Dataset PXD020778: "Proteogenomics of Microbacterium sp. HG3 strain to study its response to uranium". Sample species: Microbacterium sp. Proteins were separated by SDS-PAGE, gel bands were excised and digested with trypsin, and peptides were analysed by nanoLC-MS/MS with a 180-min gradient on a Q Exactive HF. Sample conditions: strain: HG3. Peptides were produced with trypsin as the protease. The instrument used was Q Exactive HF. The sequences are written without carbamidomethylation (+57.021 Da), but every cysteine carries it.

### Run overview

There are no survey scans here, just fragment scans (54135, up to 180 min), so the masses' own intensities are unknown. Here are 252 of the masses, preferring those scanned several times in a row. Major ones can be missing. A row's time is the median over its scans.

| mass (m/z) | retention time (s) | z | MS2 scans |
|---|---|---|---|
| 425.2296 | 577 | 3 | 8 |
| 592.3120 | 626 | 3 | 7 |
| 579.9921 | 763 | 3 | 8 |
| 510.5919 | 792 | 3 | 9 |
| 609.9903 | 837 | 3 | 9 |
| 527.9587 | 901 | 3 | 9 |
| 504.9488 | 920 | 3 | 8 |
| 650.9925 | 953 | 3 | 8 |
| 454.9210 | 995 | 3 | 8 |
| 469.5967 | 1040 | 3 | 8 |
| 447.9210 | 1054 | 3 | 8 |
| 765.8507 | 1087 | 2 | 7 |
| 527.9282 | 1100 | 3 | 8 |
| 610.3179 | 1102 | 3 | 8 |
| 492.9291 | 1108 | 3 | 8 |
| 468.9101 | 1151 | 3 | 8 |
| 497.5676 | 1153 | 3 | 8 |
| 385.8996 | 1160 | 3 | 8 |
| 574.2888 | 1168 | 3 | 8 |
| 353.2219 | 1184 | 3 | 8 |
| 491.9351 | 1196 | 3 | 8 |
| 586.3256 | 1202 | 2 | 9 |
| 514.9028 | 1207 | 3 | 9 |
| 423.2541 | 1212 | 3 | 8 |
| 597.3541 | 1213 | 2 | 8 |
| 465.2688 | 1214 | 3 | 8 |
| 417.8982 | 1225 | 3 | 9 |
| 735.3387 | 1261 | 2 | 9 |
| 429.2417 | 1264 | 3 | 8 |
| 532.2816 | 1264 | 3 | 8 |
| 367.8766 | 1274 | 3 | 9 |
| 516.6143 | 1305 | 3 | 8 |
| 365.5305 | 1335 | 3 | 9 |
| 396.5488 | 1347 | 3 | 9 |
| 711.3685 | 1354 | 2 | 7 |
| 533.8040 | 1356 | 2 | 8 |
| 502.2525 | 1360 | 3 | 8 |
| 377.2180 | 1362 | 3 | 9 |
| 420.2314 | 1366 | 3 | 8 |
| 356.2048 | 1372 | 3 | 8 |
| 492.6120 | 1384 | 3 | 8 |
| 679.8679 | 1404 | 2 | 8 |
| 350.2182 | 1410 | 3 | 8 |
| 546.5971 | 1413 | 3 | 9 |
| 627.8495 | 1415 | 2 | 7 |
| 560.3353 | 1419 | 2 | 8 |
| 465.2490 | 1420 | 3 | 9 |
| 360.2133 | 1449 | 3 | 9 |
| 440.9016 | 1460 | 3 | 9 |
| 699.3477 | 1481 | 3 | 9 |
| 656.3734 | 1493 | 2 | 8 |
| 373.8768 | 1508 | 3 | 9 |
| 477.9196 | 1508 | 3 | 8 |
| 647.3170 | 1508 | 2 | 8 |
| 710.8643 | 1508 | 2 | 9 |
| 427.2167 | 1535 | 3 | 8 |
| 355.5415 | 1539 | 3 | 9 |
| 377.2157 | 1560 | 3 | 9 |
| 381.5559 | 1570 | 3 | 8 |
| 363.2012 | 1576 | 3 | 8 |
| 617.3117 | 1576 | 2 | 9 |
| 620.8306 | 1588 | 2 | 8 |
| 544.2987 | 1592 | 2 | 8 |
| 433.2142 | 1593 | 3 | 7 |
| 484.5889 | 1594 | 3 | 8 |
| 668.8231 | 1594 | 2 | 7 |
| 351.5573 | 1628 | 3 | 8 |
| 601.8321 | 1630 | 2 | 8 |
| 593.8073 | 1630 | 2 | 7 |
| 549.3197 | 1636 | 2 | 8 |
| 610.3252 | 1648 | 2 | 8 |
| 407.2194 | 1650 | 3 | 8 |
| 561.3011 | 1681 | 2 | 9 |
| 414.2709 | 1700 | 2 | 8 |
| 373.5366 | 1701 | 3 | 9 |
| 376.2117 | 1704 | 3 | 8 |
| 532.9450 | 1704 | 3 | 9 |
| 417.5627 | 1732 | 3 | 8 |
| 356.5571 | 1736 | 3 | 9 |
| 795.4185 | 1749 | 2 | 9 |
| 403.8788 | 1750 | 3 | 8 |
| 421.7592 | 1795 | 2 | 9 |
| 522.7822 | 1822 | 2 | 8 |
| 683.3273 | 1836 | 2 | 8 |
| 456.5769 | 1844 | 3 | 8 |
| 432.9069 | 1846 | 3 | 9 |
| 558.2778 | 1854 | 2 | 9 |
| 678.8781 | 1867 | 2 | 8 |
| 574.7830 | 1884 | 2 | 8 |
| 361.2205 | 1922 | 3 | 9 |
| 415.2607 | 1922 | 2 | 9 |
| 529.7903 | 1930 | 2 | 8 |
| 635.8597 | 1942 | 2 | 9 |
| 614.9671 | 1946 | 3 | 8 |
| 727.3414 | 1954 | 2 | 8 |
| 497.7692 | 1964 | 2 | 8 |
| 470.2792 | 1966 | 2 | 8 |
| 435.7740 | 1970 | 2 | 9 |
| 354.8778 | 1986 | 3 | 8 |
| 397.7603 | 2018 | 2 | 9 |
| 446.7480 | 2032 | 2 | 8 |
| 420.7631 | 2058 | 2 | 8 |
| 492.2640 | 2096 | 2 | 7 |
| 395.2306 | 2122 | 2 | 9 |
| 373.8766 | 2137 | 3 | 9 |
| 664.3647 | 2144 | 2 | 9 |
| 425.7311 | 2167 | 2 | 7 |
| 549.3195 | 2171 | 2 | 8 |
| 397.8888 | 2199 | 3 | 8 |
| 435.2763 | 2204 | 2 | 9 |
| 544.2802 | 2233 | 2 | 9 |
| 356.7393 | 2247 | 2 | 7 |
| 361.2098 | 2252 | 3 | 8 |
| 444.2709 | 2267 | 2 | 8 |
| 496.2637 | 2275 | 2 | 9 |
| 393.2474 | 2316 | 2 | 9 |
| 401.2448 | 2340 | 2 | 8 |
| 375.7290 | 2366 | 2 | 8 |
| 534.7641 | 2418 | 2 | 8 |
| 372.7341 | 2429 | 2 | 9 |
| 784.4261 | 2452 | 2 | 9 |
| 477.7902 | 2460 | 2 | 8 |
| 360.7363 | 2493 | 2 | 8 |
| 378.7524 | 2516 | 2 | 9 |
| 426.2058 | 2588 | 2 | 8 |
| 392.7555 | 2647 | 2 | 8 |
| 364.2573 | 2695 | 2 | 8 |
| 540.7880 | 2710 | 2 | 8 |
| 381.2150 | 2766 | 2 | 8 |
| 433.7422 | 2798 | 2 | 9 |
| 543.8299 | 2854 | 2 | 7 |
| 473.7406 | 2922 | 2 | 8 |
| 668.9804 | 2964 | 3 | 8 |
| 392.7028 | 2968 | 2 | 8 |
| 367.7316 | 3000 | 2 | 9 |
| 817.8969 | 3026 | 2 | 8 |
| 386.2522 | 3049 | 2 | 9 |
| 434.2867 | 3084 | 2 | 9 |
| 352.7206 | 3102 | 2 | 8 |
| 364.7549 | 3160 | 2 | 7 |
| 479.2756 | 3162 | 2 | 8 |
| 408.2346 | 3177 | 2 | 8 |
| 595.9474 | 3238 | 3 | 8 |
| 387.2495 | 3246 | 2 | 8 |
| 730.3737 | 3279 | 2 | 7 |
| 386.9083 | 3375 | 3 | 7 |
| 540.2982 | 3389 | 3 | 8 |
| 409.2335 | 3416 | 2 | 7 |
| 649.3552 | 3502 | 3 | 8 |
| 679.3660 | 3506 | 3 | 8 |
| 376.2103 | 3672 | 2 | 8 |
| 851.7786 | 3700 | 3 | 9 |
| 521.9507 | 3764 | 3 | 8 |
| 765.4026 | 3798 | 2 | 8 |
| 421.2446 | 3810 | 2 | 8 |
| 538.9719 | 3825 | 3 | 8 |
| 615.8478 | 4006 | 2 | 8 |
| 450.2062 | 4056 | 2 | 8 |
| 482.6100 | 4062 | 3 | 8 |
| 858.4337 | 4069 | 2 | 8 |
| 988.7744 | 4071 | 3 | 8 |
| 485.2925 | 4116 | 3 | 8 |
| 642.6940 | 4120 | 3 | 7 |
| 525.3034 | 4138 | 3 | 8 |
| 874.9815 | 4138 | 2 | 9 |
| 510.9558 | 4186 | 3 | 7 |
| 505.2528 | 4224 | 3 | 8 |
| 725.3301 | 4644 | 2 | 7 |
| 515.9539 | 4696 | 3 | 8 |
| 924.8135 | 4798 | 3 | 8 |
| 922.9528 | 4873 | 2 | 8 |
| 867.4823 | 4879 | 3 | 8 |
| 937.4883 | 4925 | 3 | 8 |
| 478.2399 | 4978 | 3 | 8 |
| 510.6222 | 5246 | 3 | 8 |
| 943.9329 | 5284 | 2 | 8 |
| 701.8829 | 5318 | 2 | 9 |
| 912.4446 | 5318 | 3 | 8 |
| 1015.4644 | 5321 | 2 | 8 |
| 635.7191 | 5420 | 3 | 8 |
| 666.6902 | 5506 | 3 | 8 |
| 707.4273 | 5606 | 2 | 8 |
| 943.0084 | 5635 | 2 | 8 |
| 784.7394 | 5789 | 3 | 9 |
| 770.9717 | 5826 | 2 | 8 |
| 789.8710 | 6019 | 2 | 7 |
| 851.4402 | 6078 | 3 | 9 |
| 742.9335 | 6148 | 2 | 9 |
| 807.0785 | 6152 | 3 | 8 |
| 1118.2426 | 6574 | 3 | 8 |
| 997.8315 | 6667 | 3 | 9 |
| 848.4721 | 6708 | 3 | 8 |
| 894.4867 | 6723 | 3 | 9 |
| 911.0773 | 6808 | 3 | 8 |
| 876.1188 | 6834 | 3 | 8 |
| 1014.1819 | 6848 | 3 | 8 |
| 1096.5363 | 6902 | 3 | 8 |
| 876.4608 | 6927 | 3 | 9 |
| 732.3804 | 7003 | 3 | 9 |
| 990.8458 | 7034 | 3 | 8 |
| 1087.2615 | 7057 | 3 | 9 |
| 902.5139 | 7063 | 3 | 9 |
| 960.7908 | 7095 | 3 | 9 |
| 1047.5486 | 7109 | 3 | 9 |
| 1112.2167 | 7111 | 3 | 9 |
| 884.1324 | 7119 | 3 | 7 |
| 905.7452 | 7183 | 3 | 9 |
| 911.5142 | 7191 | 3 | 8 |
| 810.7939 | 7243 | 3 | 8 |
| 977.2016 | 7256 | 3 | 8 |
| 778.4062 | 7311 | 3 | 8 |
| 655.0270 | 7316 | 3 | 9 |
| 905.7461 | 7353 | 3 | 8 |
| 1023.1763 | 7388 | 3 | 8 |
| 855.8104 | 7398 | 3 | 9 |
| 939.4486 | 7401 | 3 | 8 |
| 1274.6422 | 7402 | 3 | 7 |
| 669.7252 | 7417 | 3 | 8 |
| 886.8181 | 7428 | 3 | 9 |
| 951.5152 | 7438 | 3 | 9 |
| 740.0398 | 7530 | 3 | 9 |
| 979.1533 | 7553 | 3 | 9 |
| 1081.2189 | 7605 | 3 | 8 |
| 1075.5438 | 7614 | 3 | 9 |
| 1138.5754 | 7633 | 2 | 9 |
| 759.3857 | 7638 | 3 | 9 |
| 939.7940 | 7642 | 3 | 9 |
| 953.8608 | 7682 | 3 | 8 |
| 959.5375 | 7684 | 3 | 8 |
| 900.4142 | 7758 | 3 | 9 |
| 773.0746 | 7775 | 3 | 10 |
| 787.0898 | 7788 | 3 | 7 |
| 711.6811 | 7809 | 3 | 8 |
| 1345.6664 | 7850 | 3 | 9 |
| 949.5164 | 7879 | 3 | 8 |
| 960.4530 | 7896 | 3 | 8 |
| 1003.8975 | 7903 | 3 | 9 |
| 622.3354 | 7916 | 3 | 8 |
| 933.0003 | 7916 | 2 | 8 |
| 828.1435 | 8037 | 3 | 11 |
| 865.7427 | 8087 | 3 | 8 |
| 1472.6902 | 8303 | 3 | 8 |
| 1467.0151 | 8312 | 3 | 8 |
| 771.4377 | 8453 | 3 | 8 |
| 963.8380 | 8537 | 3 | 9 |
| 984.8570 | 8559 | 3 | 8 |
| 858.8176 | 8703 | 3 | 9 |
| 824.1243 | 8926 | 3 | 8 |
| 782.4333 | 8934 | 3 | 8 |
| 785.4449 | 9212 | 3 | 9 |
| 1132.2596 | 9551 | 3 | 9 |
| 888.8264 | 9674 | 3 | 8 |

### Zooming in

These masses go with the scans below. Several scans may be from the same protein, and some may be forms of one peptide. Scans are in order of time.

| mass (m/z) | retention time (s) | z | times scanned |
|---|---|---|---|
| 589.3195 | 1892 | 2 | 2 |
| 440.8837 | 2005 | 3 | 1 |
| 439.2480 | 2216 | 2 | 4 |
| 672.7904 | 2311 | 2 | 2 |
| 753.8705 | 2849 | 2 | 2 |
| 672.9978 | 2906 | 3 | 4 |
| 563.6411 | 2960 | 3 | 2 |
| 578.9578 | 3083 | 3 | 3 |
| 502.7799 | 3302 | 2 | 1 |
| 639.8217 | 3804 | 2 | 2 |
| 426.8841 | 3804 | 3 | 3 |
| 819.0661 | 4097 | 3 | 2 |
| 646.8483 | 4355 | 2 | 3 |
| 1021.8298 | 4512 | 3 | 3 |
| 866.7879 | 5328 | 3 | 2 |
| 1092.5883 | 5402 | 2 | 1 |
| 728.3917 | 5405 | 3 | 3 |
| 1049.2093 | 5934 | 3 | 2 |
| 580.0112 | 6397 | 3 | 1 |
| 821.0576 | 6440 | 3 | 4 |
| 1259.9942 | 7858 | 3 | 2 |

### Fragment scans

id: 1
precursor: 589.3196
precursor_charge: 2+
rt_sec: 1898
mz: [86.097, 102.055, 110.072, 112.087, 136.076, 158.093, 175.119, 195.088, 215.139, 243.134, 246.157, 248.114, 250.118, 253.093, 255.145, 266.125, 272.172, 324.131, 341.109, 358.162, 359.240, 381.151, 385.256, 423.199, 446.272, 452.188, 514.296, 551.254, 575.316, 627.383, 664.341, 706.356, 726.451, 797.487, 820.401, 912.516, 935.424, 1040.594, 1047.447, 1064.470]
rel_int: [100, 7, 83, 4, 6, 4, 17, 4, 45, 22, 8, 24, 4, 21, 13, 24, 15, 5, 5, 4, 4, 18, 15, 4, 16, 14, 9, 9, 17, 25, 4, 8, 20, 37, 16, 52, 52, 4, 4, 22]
Possible sequences:
1. GAHDAVIEIPR (0.99)
Annotation:
ion	m/z
L/I immonium	86.097
E immonium	102.055
H immonium	110.072
R-NH3 immonium	112.087
y1-NH3+	158.093
y1+	175.119
b3-H2O+	248.114
int HD	253.093
y2-NH3+	255.145
b3+	266.125
y2+	272.172
int AHD	324.131
b4+	381.151
y3+	385.256
int HDAV	423.199
b5+	452.188
y4+	514.296
b6+	551.254
y5+	627.383
b7+	664.341
y6+	726.451
y7+	797.487
y8+	912.516
Likely also present: IEDNMESIAR/2 at m/z 589.28, with b2+ 243.134, y2+ 246.157, b3+ 358.162, y3+ 359.240, y4+ 446.272, y5+ 575.316, y6+ 706.356, y7+ 820.401, y8+ 935.424, y9+ 1064.470

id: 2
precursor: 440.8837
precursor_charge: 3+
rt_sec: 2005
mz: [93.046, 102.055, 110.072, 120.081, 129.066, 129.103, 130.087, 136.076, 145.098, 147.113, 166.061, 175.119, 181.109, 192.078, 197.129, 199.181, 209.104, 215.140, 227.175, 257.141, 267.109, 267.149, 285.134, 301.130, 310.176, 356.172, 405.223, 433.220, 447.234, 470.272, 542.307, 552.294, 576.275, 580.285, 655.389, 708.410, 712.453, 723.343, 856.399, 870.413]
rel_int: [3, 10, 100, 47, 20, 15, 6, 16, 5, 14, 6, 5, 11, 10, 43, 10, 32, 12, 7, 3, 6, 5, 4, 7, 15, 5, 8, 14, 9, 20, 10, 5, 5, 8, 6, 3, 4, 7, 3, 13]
Possible sequences:
1. EIAHFFEHYK (0.99)
Annotation:
ion	m/z
a1+	102.055
H immonium	110.072
F immonium	120.081
y1-H2O+	129.103
y1-NH3+	130.087
Y immonium	136.076
y1+	147.113
int AH-CO	181.109
int AH	209.104
a2+	215.140
int HF-CO	257.141
int EH	267.109
int HF	285.134
int HY	301.130
y2+	310.176
int AHF	356.172
b4-H2O+	433.220
y3+	447.234
y4+	576.275
b5-H2O+	580.285
y5+	723.343
b7-H2O+	856.399
y6+	870.413

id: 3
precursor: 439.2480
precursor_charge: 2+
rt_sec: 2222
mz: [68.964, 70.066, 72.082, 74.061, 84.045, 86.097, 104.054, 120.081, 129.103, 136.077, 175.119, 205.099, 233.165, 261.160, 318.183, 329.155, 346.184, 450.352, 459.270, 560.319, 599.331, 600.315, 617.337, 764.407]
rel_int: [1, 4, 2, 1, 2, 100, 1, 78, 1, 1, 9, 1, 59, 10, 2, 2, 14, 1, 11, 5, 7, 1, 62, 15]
Possible sequences:
1. LFGTIGNR (0.99)
Annotation:
ion	m/z
T immonium	74.061
L/I immonium	86.097
F immonium	120.081
y1+	175.119
int FG	205.099
a2+	233.165
b2+	261.160
b3+	318.183
y3-NH3+	329.155
y3+	346.184
y4+	459.270
y5+	560.319
y6-H2O+	599.331
y6-NH3+	600.315
y6+	617.337
y7+	764.407

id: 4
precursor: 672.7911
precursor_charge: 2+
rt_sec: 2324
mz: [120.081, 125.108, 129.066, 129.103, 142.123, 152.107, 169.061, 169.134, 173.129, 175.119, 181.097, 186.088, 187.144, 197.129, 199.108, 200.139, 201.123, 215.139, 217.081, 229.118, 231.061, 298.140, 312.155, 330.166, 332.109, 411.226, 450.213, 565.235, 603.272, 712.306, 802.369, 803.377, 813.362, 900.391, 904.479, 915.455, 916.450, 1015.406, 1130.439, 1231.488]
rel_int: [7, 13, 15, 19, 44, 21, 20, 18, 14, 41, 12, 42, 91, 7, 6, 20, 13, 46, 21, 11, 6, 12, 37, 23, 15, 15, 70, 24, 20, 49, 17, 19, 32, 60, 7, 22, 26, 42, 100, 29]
Possible sequences:
1. LTDDSTFDGMSR (0.99)
Annotation:
ion	m/z
F immonium	120.081
y1+	175.119
a2+	187.144
b2-H2O+	197.129
b2+	215.139
int TD	217.081
int DD	231.061
b3-H2O+	312.155
b3+	330.166
int TDD	332.109
y4+	450.213
y5+	565.235
y6+	712.306
y7+	813.362
y8+	900.391
y9+	1015.406
y10+	1130.439
y11+	1231.488

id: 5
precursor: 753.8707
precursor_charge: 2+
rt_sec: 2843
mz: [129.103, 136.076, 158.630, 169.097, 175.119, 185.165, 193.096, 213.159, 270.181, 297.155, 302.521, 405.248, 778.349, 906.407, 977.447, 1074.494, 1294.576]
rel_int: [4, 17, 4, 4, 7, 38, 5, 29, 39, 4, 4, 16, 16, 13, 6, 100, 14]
Possible sequences:
1. LVGYPAQGWSGSER (0.99)
Annotation:
ion	m/z
Y immonium	136.076
int PA	169.097
y1+	175.119
a2+	185.165
b2+	213.159
b3+	270.181
int PAQ	297.155
y7+	778.349
y8+	906.407
y9+	977.447
y10+	1074.494
y12+	1294.576

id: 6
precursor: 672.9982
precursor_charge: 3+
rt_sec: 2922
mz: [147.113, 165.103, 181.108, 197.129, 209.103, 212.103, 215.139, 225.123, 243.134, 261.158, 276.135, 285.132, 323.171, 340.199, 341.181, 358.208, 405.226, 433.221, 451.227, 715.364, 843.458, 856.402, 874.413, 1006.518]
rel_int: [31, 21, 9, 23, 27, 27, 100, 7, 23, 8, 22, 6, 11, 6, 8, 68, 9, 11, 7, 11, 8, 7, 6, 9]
Possible sequences:
1. EIAHFFEHYKDLEPNK (0.99)
Annotation:
ion	m/z
y1+	147.113
int AH-CO	181.108
int AH	209.103
int PN	212.103
a2+	215.139
b2-H2O+	225.123
b2+	243.134
y2+	261.158
y3-H2O+	340.199
y3-NH3+	341.181
y3+	358.208
b4-H2O+	433.221
b4+	451.227
y6+	715.364
y7+	843.458
b7-H2O+	856.402
b7+	874.413
y8+	1006.518

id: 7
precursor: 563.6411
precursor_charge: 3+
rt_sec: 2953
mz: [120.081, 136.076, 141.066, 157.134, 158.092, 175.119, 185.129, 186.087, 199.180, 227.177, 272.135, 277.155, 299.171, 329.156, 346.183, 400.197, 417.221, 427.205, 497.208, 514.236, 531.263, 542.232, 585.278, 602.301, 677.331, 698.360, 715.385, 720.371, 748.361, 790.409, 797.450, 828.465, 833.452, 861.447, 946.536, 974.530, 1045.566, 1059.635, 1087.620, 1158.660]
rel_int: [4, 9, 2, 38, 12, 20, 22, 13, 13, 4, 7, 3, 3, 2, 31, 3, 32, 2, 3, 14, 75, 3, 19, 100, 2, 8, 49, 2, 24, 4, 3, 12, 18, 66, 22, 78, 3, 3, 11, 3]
Possible sequences:
1. LAEDRYLIIANAGNR (0.99)
Annotation:
ion	m/z
Y immonium	136.076
a2+	157.134
y1-NH3+	158.092
y1+	175.119
b2+	185.129
int AN	186.087
int LI-CO	199.180
int LI	227.177
y2-NH3+	272.135
int YL	277.155
int IAN	299.171
y3-NH3+	329.156
y3+	346.183
y4-NH3+	400.197
y4+	417.221
y5-NH3+	514.236
y5+	531.263
y6-NH3+	585.278
y6+	602.301
y7-NH3+	698.360
y7+	715.385
a6+	720.371
b6+	748.361
y8+	828.465
a7+	833.452
b7+	861.447
a8+	946.536
b8+	974.530
b9+	1087.620
b10+	1158.660

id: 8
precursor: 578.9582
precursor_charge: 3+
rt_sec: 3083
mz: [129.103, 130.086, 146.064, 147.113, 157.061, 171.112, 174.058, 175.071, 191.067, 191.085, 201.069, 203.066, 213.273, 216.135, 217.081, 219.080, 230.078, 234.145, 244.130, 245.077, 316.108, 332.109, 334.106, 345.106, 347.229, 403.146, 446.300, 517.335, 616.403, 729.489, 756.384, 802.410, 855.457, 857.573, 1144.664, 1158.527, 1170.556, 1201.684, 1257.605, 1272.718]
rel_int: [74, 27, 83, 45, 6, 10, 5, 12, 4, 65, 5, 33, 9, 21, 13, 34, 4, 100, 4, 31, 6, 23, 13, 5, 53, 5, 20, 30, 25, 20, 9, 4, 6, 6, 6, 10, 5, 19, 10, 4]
Possible sequences:
1. MSDEAGGDDKLVAVLSK (0.99)
Annotation:
ion	m/z
y1-H2O+	129.103
y1-NH3+	130.086
y1+	147.113
int VA	171.112
int SD-CO	175.071
a2+	191.085
b2-H2O+	201.069
int SD	203.066
y2-H2O+	216.135
int DE-CO	217.081
b2+	219.080
int GGD	230.078
y2+	234.145
int DK	244.130
int DE	245.077
int SDE	332.109
b3+	334.106
int GGDD	345.106
y3+	347.229
int SDEA	403.146
y4+	446.300
y5+	517.335
y6+	616.403
y7+	729.489
y16++	802.410
y11+	1144.664
y12+	1201.684
y13+	1272.718

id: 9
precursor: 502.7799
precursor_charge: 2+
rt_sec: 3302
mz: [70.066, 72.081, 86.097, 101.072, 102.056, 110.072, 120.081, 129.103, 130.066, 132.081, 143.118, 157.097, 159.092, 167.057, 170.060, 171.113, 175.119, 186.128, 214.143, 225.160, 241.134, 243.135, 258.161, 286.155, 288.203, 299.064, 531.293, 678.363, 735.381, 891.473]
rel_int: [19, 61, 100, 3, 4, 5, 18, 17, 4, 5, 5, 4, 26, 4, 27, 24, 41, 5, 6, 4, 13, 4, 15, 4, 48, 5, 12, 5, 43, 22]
Possible sequences:
1. IGVGFAGDLR (0.99)
Annotation:
ion	m/z
V immonium	72.081
L/I immonium	86.097
F immonium	120.081
int GV-CO	129.103
a2+	143.118
int GV	157.097
b2+	171.113
y1+	175.119
y2+	288.203
y5+	531.293
y6+	678.363
y7+	735.381
y9+	891.473

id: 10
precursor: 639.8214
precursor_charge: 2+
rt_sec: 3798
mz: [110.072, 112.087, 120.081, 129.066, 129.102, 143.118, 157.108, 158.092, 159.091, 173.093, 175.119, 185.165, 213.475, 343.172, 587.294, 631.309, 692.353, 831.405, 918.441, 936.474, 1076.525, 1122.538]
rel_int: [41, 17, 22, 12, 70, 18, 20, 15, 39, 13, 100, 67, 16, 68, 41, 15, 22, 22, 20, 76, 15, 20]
Possible sequences:
1. RGEPFPFSWR (0.99)
Annotation:
ion	m/z
R-NH3 immonium	112.087
F immonium	120.081
y1-H2O+	157.108
y1-NH3+	158.092
W immonium	159.091
y1+	175.119
b3+	343.172
b5+	587.294
p-NH3++	631.309
y5+	692.353
b7+	831.405
b8+	918.441
y7+	936.474
y9+	1122.538

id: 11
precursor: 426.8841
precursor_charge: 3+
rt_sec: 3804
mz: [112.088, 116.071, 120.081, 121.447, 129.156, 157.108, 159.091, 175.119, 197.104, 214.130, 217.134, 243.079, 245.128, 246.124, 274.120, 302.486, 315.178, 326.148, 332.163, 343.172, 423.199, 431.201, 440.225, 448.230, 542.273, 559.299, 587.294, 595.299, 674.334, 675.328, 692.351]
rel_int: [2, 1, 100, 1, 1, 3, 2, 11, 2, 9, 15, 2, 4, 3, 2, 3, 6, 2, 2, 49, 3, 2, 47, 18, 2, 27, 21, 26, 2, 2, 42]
Same neutral mass as scan 10, in a different charge state and at about the same time. The peaks in common include that scan's b3+, b5+, y1+ and y5+.
Possible sequences:
1. RGEPFPFSWR (0.99)
Annotation:
ion	m/z
R-NH3 immonium	112.088
F immonium	120.081
y1-H2O+	157.108
W immonium	159.091
y1+	175.119
b2-NH3+	197.104
b2+	214.130
int PF-CO	217.134
int PF	245.128
int SW-CO	246.124
int SW	274.120
a3+	315.178
b3-NH3+	326.148
int PFS	332.163
b3+	343.172
b4-NH3+	423.199
y3-NH3+	431.201
b4+	440.225
y3+	448.230
a5+	559.299
b5+	587.294
y4+	595.299
y5-NH3+	675.328
y5+	692.351

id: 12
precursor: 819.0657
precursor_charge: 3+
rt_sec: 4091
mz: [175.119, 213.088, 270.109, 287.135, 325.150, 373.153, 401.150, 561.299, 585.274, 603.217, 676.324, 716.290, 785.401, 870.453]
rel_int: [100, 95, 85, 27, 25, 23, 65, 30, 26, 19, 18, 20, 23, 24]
Possible sequences:
1. SDPDGMLAVPVETVPRDDASIDR (0.90)
Annotation:
ion	m/z
y1+	175.119
int DP	213.088
int PDG	270.109
int PDGM	401.150
y5+	561.299
int PDGMLA	585.274
b6+	603.217
y6+	676.324
b7+	716.290
y14++	785.401
y16++	870.453

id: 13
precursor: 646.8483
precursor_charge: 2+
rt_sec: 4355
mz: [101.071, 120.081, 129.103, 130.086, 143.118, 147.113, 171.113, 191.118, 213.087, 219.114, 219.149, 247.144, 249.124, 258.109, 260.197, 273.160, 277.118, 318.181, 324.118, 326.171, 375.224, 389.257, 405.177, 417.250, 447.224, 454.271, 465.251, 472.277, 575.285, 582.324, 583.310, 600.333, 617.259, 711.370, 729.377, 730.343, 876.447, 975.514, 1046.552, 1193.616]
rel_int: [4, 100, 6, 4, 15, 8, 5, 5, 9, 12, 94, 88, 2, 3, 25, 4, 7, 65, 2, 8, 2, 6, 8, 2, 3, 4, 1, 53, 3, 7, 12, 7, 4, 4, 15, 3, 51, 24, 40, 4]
Possible sequences:
1. VFAVFEQPDLK (0.99)
Annotation:
ion	m/z
Q immonium	101.071
F immonium	120.081
y1-H2O+	129.103
y1-NH3+	130.086
int AV-CO	143.118
y1+	147.113
int AV	171.113
int FA-CO	191.118
int PD	213.087
int FA	219.114
a2+	219.149
b2+	247.144
int FE-CO	249.124
int EQ	258.109
y2+	260.197
int FE	277.118
b3+	318.181
int PDL	326.171
y3+	375.224
a4+	389.257
int FEQ	405.177
b4+	417.250
int AVFE	447.224
int FAVF	465.251
y4+	472.277
y5-H2O+	582.324
y5-NH3+	583.310
y5+	600.333
y6-H2O+	711.370
y6+	729.377
y7+	876.447
y8+	975.514
y9+	1046.552
y10+	1193.616

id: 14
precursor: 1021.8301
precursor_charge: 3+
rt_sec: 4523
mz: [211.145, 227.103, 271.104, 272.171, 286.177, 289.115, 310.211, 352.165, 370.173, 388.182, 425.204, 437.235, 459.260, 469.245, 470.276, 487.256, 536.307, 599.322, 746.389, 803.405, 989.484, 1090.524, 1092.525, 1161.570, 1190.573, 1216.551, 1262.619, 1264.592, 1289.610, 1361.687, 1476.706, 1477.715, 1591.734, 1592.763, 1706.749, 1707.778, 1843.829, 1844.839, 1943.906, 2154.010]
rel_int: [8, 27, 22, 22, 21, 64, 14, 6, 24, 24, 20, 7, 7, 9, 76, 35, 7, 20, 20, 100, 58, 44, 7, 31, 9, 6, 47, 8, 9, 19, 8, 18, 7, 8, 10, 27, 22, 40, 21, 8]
Possible sequences:
1. VVSNSPTPEPIVHDDDVTATWGFEPTPR (0.98)
Annotation:
ion	m/z
int PI	211.145
int PE	227.103
int SNS-H2O	271.104
y2+	272.171
b3+	286.177
int SNS	289.115
int PIV	310.211
int VHD	352.165
int VSNS	388.182
int PTPE	425.204
a5+	459.260
b5-H2O+	469.245
y4+	470.276
b5+	487.256
int PEPIV	536.307
y5+	599.322
y6+	746.389
y7+	803.405
y8+	989.484
y9+	1090.524
y10+	1161.570
y11+	1262.619
y12+	1361.687
y13+	1476.706
y14+	1591.734
y15+	1706.749
y16+	1843.829
y16+ M+1	1844.839

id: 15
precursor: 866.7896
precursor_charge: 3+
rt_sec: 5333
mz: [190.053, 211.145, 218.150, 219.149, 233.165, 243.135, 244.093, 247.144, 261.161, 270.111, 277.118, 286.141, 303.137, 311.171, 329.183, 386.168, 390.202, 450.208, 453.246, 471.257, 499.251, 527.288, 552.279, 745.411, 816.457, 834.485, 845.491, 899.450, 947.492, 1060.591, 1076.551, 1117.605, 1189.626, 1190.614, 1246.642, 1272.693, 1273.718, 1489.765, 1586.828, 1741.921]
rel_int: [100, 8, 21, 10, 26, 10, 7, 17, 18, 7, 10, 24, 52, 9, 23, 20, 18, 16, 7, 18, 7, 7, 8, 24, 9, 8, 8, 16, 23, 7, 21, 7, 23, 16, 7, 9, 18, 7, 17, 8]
Possible sequences: not identified

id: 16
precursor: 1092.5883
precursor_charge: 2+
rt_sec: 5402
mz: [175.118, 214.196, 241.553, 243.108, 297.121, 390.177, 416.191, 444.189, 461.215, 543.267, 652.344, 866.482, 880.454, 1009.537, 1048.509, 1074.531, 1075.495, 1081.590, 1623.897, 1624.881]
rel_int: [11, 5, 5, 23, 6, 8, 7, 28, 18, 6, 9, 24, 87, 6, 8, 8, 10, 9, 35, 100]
Possible sequences:
1. NGAFAVPSVFIVDGHPLSSLR picked at isotope +1 (0.90)
Annotation:
ion	m/z
y1+	175.118
b3+	243.108
b4+	390.177
b5-NH3+	444.189
b5+	461.215
y8+	866.482
y15+	1623.897

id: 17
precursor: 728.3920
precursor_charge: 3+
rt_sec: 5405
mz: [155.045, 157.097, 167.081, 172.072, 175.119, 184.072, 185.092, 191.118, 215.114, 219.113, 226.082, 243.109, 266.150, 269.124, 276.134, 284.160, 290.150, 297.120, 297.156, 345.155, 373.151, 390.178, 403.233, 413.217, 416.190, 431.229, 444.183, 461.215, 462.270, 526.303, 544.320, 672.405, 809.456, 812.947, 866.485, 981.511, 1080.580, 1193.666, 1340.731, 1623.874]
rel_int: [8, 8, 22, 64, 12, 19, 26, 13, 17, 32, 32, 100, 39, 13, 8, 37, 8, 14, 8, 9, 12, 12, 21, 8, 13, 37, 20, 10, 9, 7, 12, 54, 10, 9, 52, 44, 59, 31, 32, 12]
Possible sequences:
1. NGAFAVPSVFIVDGHPLSSLR (0.99)
Annotation:
ion	m/z
b2-NH3+	155.045
int PS-CO	157.097
int PS-H2O	167.081
b2+	172.072
y1+	175.119
int PS	185.092
int AF-CO	191.118
a3+	215.114
int AF	219.113
b3-NH3+	226.082
b3+	243.109
int VPS-H2O	266.150
int GAF	276.134
int VPS	284.160
int AFA	290.150
b4-NH3+	373.151
b4+	390.178
int PSVF	431.229
b5-NH3+	444.183
b5+	461.215
y4+	462.270
y6+	672.405
y7+	809.456
y8+	866.485
y9+	981.511
y10+	1080.580
y11+	1193.666
y12+	1340.731
y15+	1623.874

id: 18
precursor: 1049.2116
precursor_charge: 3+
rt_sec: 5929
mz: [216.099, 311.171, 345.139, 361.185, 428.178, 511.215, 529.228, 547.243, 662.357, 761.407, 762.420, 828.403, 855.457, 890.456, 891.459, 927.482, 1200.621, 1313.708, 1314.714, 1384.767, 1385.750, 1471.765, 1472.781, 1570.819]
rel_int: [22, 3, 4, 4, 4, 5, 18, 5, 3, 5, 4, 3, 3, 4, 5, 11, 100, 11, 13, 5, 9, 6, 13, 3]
Possible sequences: no reliable match

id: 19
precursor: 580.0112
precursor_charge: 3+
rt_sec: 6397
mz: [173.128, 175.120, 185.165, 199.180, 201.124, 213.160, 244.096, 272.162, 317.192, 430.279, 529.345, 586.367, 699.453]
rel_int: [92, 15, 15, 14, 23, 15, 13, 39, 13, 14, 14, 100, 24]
Possible sequences:
1. TVAVVGDGAVGLLGVLAAR (0.90)
Annotation:
ion	m/z
a2+	173.128
y1+	175.120
int VL-CO	185.165
b2+	201.124
int VL	213.160
int DGA	244.096
b3+	272.162
y3+	317.192
y4+	430.279
y5+	529.345
y6+	586.367
y7+	699.453

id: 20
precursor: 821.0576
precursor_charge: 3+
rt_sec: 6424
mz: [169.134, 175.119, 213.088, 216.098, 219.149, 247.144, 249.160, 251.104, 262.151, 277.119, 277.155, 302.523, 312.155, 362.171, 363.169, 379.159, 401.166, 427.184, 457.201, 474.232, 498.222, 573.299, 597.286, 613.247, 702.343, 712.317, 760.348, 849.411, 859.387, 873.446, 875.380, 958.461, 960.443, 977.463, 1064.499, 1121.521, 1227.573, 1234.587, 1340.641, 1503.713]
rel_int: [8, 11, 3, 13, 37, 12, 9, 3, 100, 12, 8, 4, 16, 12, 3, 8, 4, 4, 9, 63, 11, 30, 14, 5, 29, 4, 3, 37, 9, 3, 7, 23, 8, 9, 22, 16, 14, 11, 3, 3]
Possible sequences:
1. FVDPVDGEVYLYSQFEVPDSR (0.99)
Annotation:
ion	m/z
y1+	175.119
int DP	213.088
int SQ	216.098
a2+	219.149
b2+	247.144
int YL-CO	249.160
int YS	251.104
y2+	262.151
int FE	277.119
int YL	277.155
int VDP	312.155
b3+	362.171
int SQF	363.169
int YSQ	379.159
int VDGE	401.166
int DPVD	427.184
y4-NH3+	457.201
y4+	474.232
int PVDGE	498.222
y5+	573.299
int PVDGEV	597.286
y6+	702.343
y7+	849.411
b8+	859.387
b9+	958.461
y8-NH3+	960.443
y8+	977.463
y9+	1064.499
b10+	1121.521
y10+	1227.573
b11+	1234.587
y11+	1340.641
y12+	1503.713

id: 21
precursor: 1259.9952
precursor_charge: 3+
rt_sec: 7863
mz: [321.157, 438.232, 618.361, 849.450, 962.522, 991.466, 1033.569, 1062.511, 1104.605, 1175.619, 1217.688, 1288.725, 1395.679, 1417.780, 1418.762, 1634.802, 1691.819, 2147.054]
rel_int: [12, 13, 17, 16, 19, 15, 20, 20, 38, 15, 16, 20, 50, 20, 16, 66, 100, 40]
Possible sequences:
1. LLDAHDLALAALAEITPASTVGPAAGYIAEEDGSVSLR (0.45)
2. LLDAHDLALAALAEITPASTVGPAAGYLAEEDGSVSLR (0.45)
The I/L forms fit the peaks equally well.
Annotation, taking the likeliest candidate:
ion	m/z
y6+	618.361
b8+	849.450
b9+	962.522
y9+	991.466
b10+	1033.569
y10+	1062.511
b11+	1104.605
b12+	1217.688
b13+	1288.725
y13+	1395.679
b14+	1417.780
y16+	1634.802
y17+	1691.819
y22+	2147.054

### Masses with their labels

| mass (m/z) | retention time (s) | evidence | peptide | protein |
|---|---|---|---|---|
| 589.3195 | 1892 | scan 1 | GAHDAVIEIPR | Inorganic diphosphatase (A0ACD4B822) |
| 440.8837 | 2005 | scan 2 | EIAHFFEHYK | Inorganic diphosphatase (A0ACD4B822) |
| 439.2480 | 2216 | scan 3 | LFGTIGNR | Transcriptional regulator (A0A4Y4B0Z3) |
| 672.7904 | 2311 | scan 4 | LTDDSTFDGMSR | - |
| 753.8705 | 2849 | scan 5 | LVGYPAQGWSGSER | - |
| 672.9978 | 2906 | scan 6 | EIAHFFEHYKDLEPNK | Inorganic diphosphatase (A0ACD4B822) |
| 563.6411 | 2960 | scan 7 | LAEDRYLIIANAGNR | - |
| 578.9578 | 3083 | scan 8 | MSDEAGGDDKLVAVLSK | Inorganic diphosphatase (A0ACD4B822) |
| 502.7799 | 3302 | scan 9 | IGVGFAGDLR | - |
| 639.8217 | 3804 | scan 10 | RGEPFPFSWR | ATP-dependent DNA ligase (A0ACD4B400) |
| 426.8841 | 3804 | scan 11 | RGEPFPFSWR | ATP-dependent DNA ligase (A0ACD4B400) |
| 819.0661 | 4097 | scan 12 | SDPDGMLAVPVETVPRDDASIDR | - |
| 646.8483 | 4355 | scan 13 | VFAVFEQPDLK | Aminopeptidase N (A0A4Y4B5H3) |
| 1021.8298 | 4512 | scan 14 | VVSNSPTPEPIVHDDDVTATWGFEPTPR | Aminopeptidase N (A0A4Y4B5H3) |
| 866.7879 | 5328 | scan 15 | no label | - |
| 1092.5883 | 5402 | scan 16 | NGAFAVPSVFIVDGHPLSSLR picked at isotope +1 | - |
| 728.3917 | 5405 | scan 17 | NGAFAVPSVFIVDGHPLSSLR | - |
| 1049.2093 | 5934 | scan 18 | no label | - |
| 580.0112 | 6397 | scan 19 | TVAVVGDGAVGLLGVLAAR | - |
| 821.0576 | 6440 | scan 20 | FVDPVDGEVYLYSQFEVPDSR | Aminopeptidase N (A0A4Y4B5H3) |
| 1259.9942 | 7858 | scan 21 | LLDAHDLALAALAEITPASTVGPAAGYIAEEDGSVSLR (I or L uncertain) | - |

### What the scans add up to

- Scans 1, 2, 6 and 8: 4 peptides of Inorganic diphosphatase (NMQ05_02830, A0ACD4B822, Microbacterium maritypicum). These scans cover residues 2-12, 83-99 and 119-134 of its 163 residues.
- Scans 13, 14 and 20: 3 peptides of Aminopeptidase N (MLI01_08370, A0A4Y4B5H3, Microbacterium maritypicum). These scans cover residues 111-131, 133-143 and 158-185 of its 850 residues.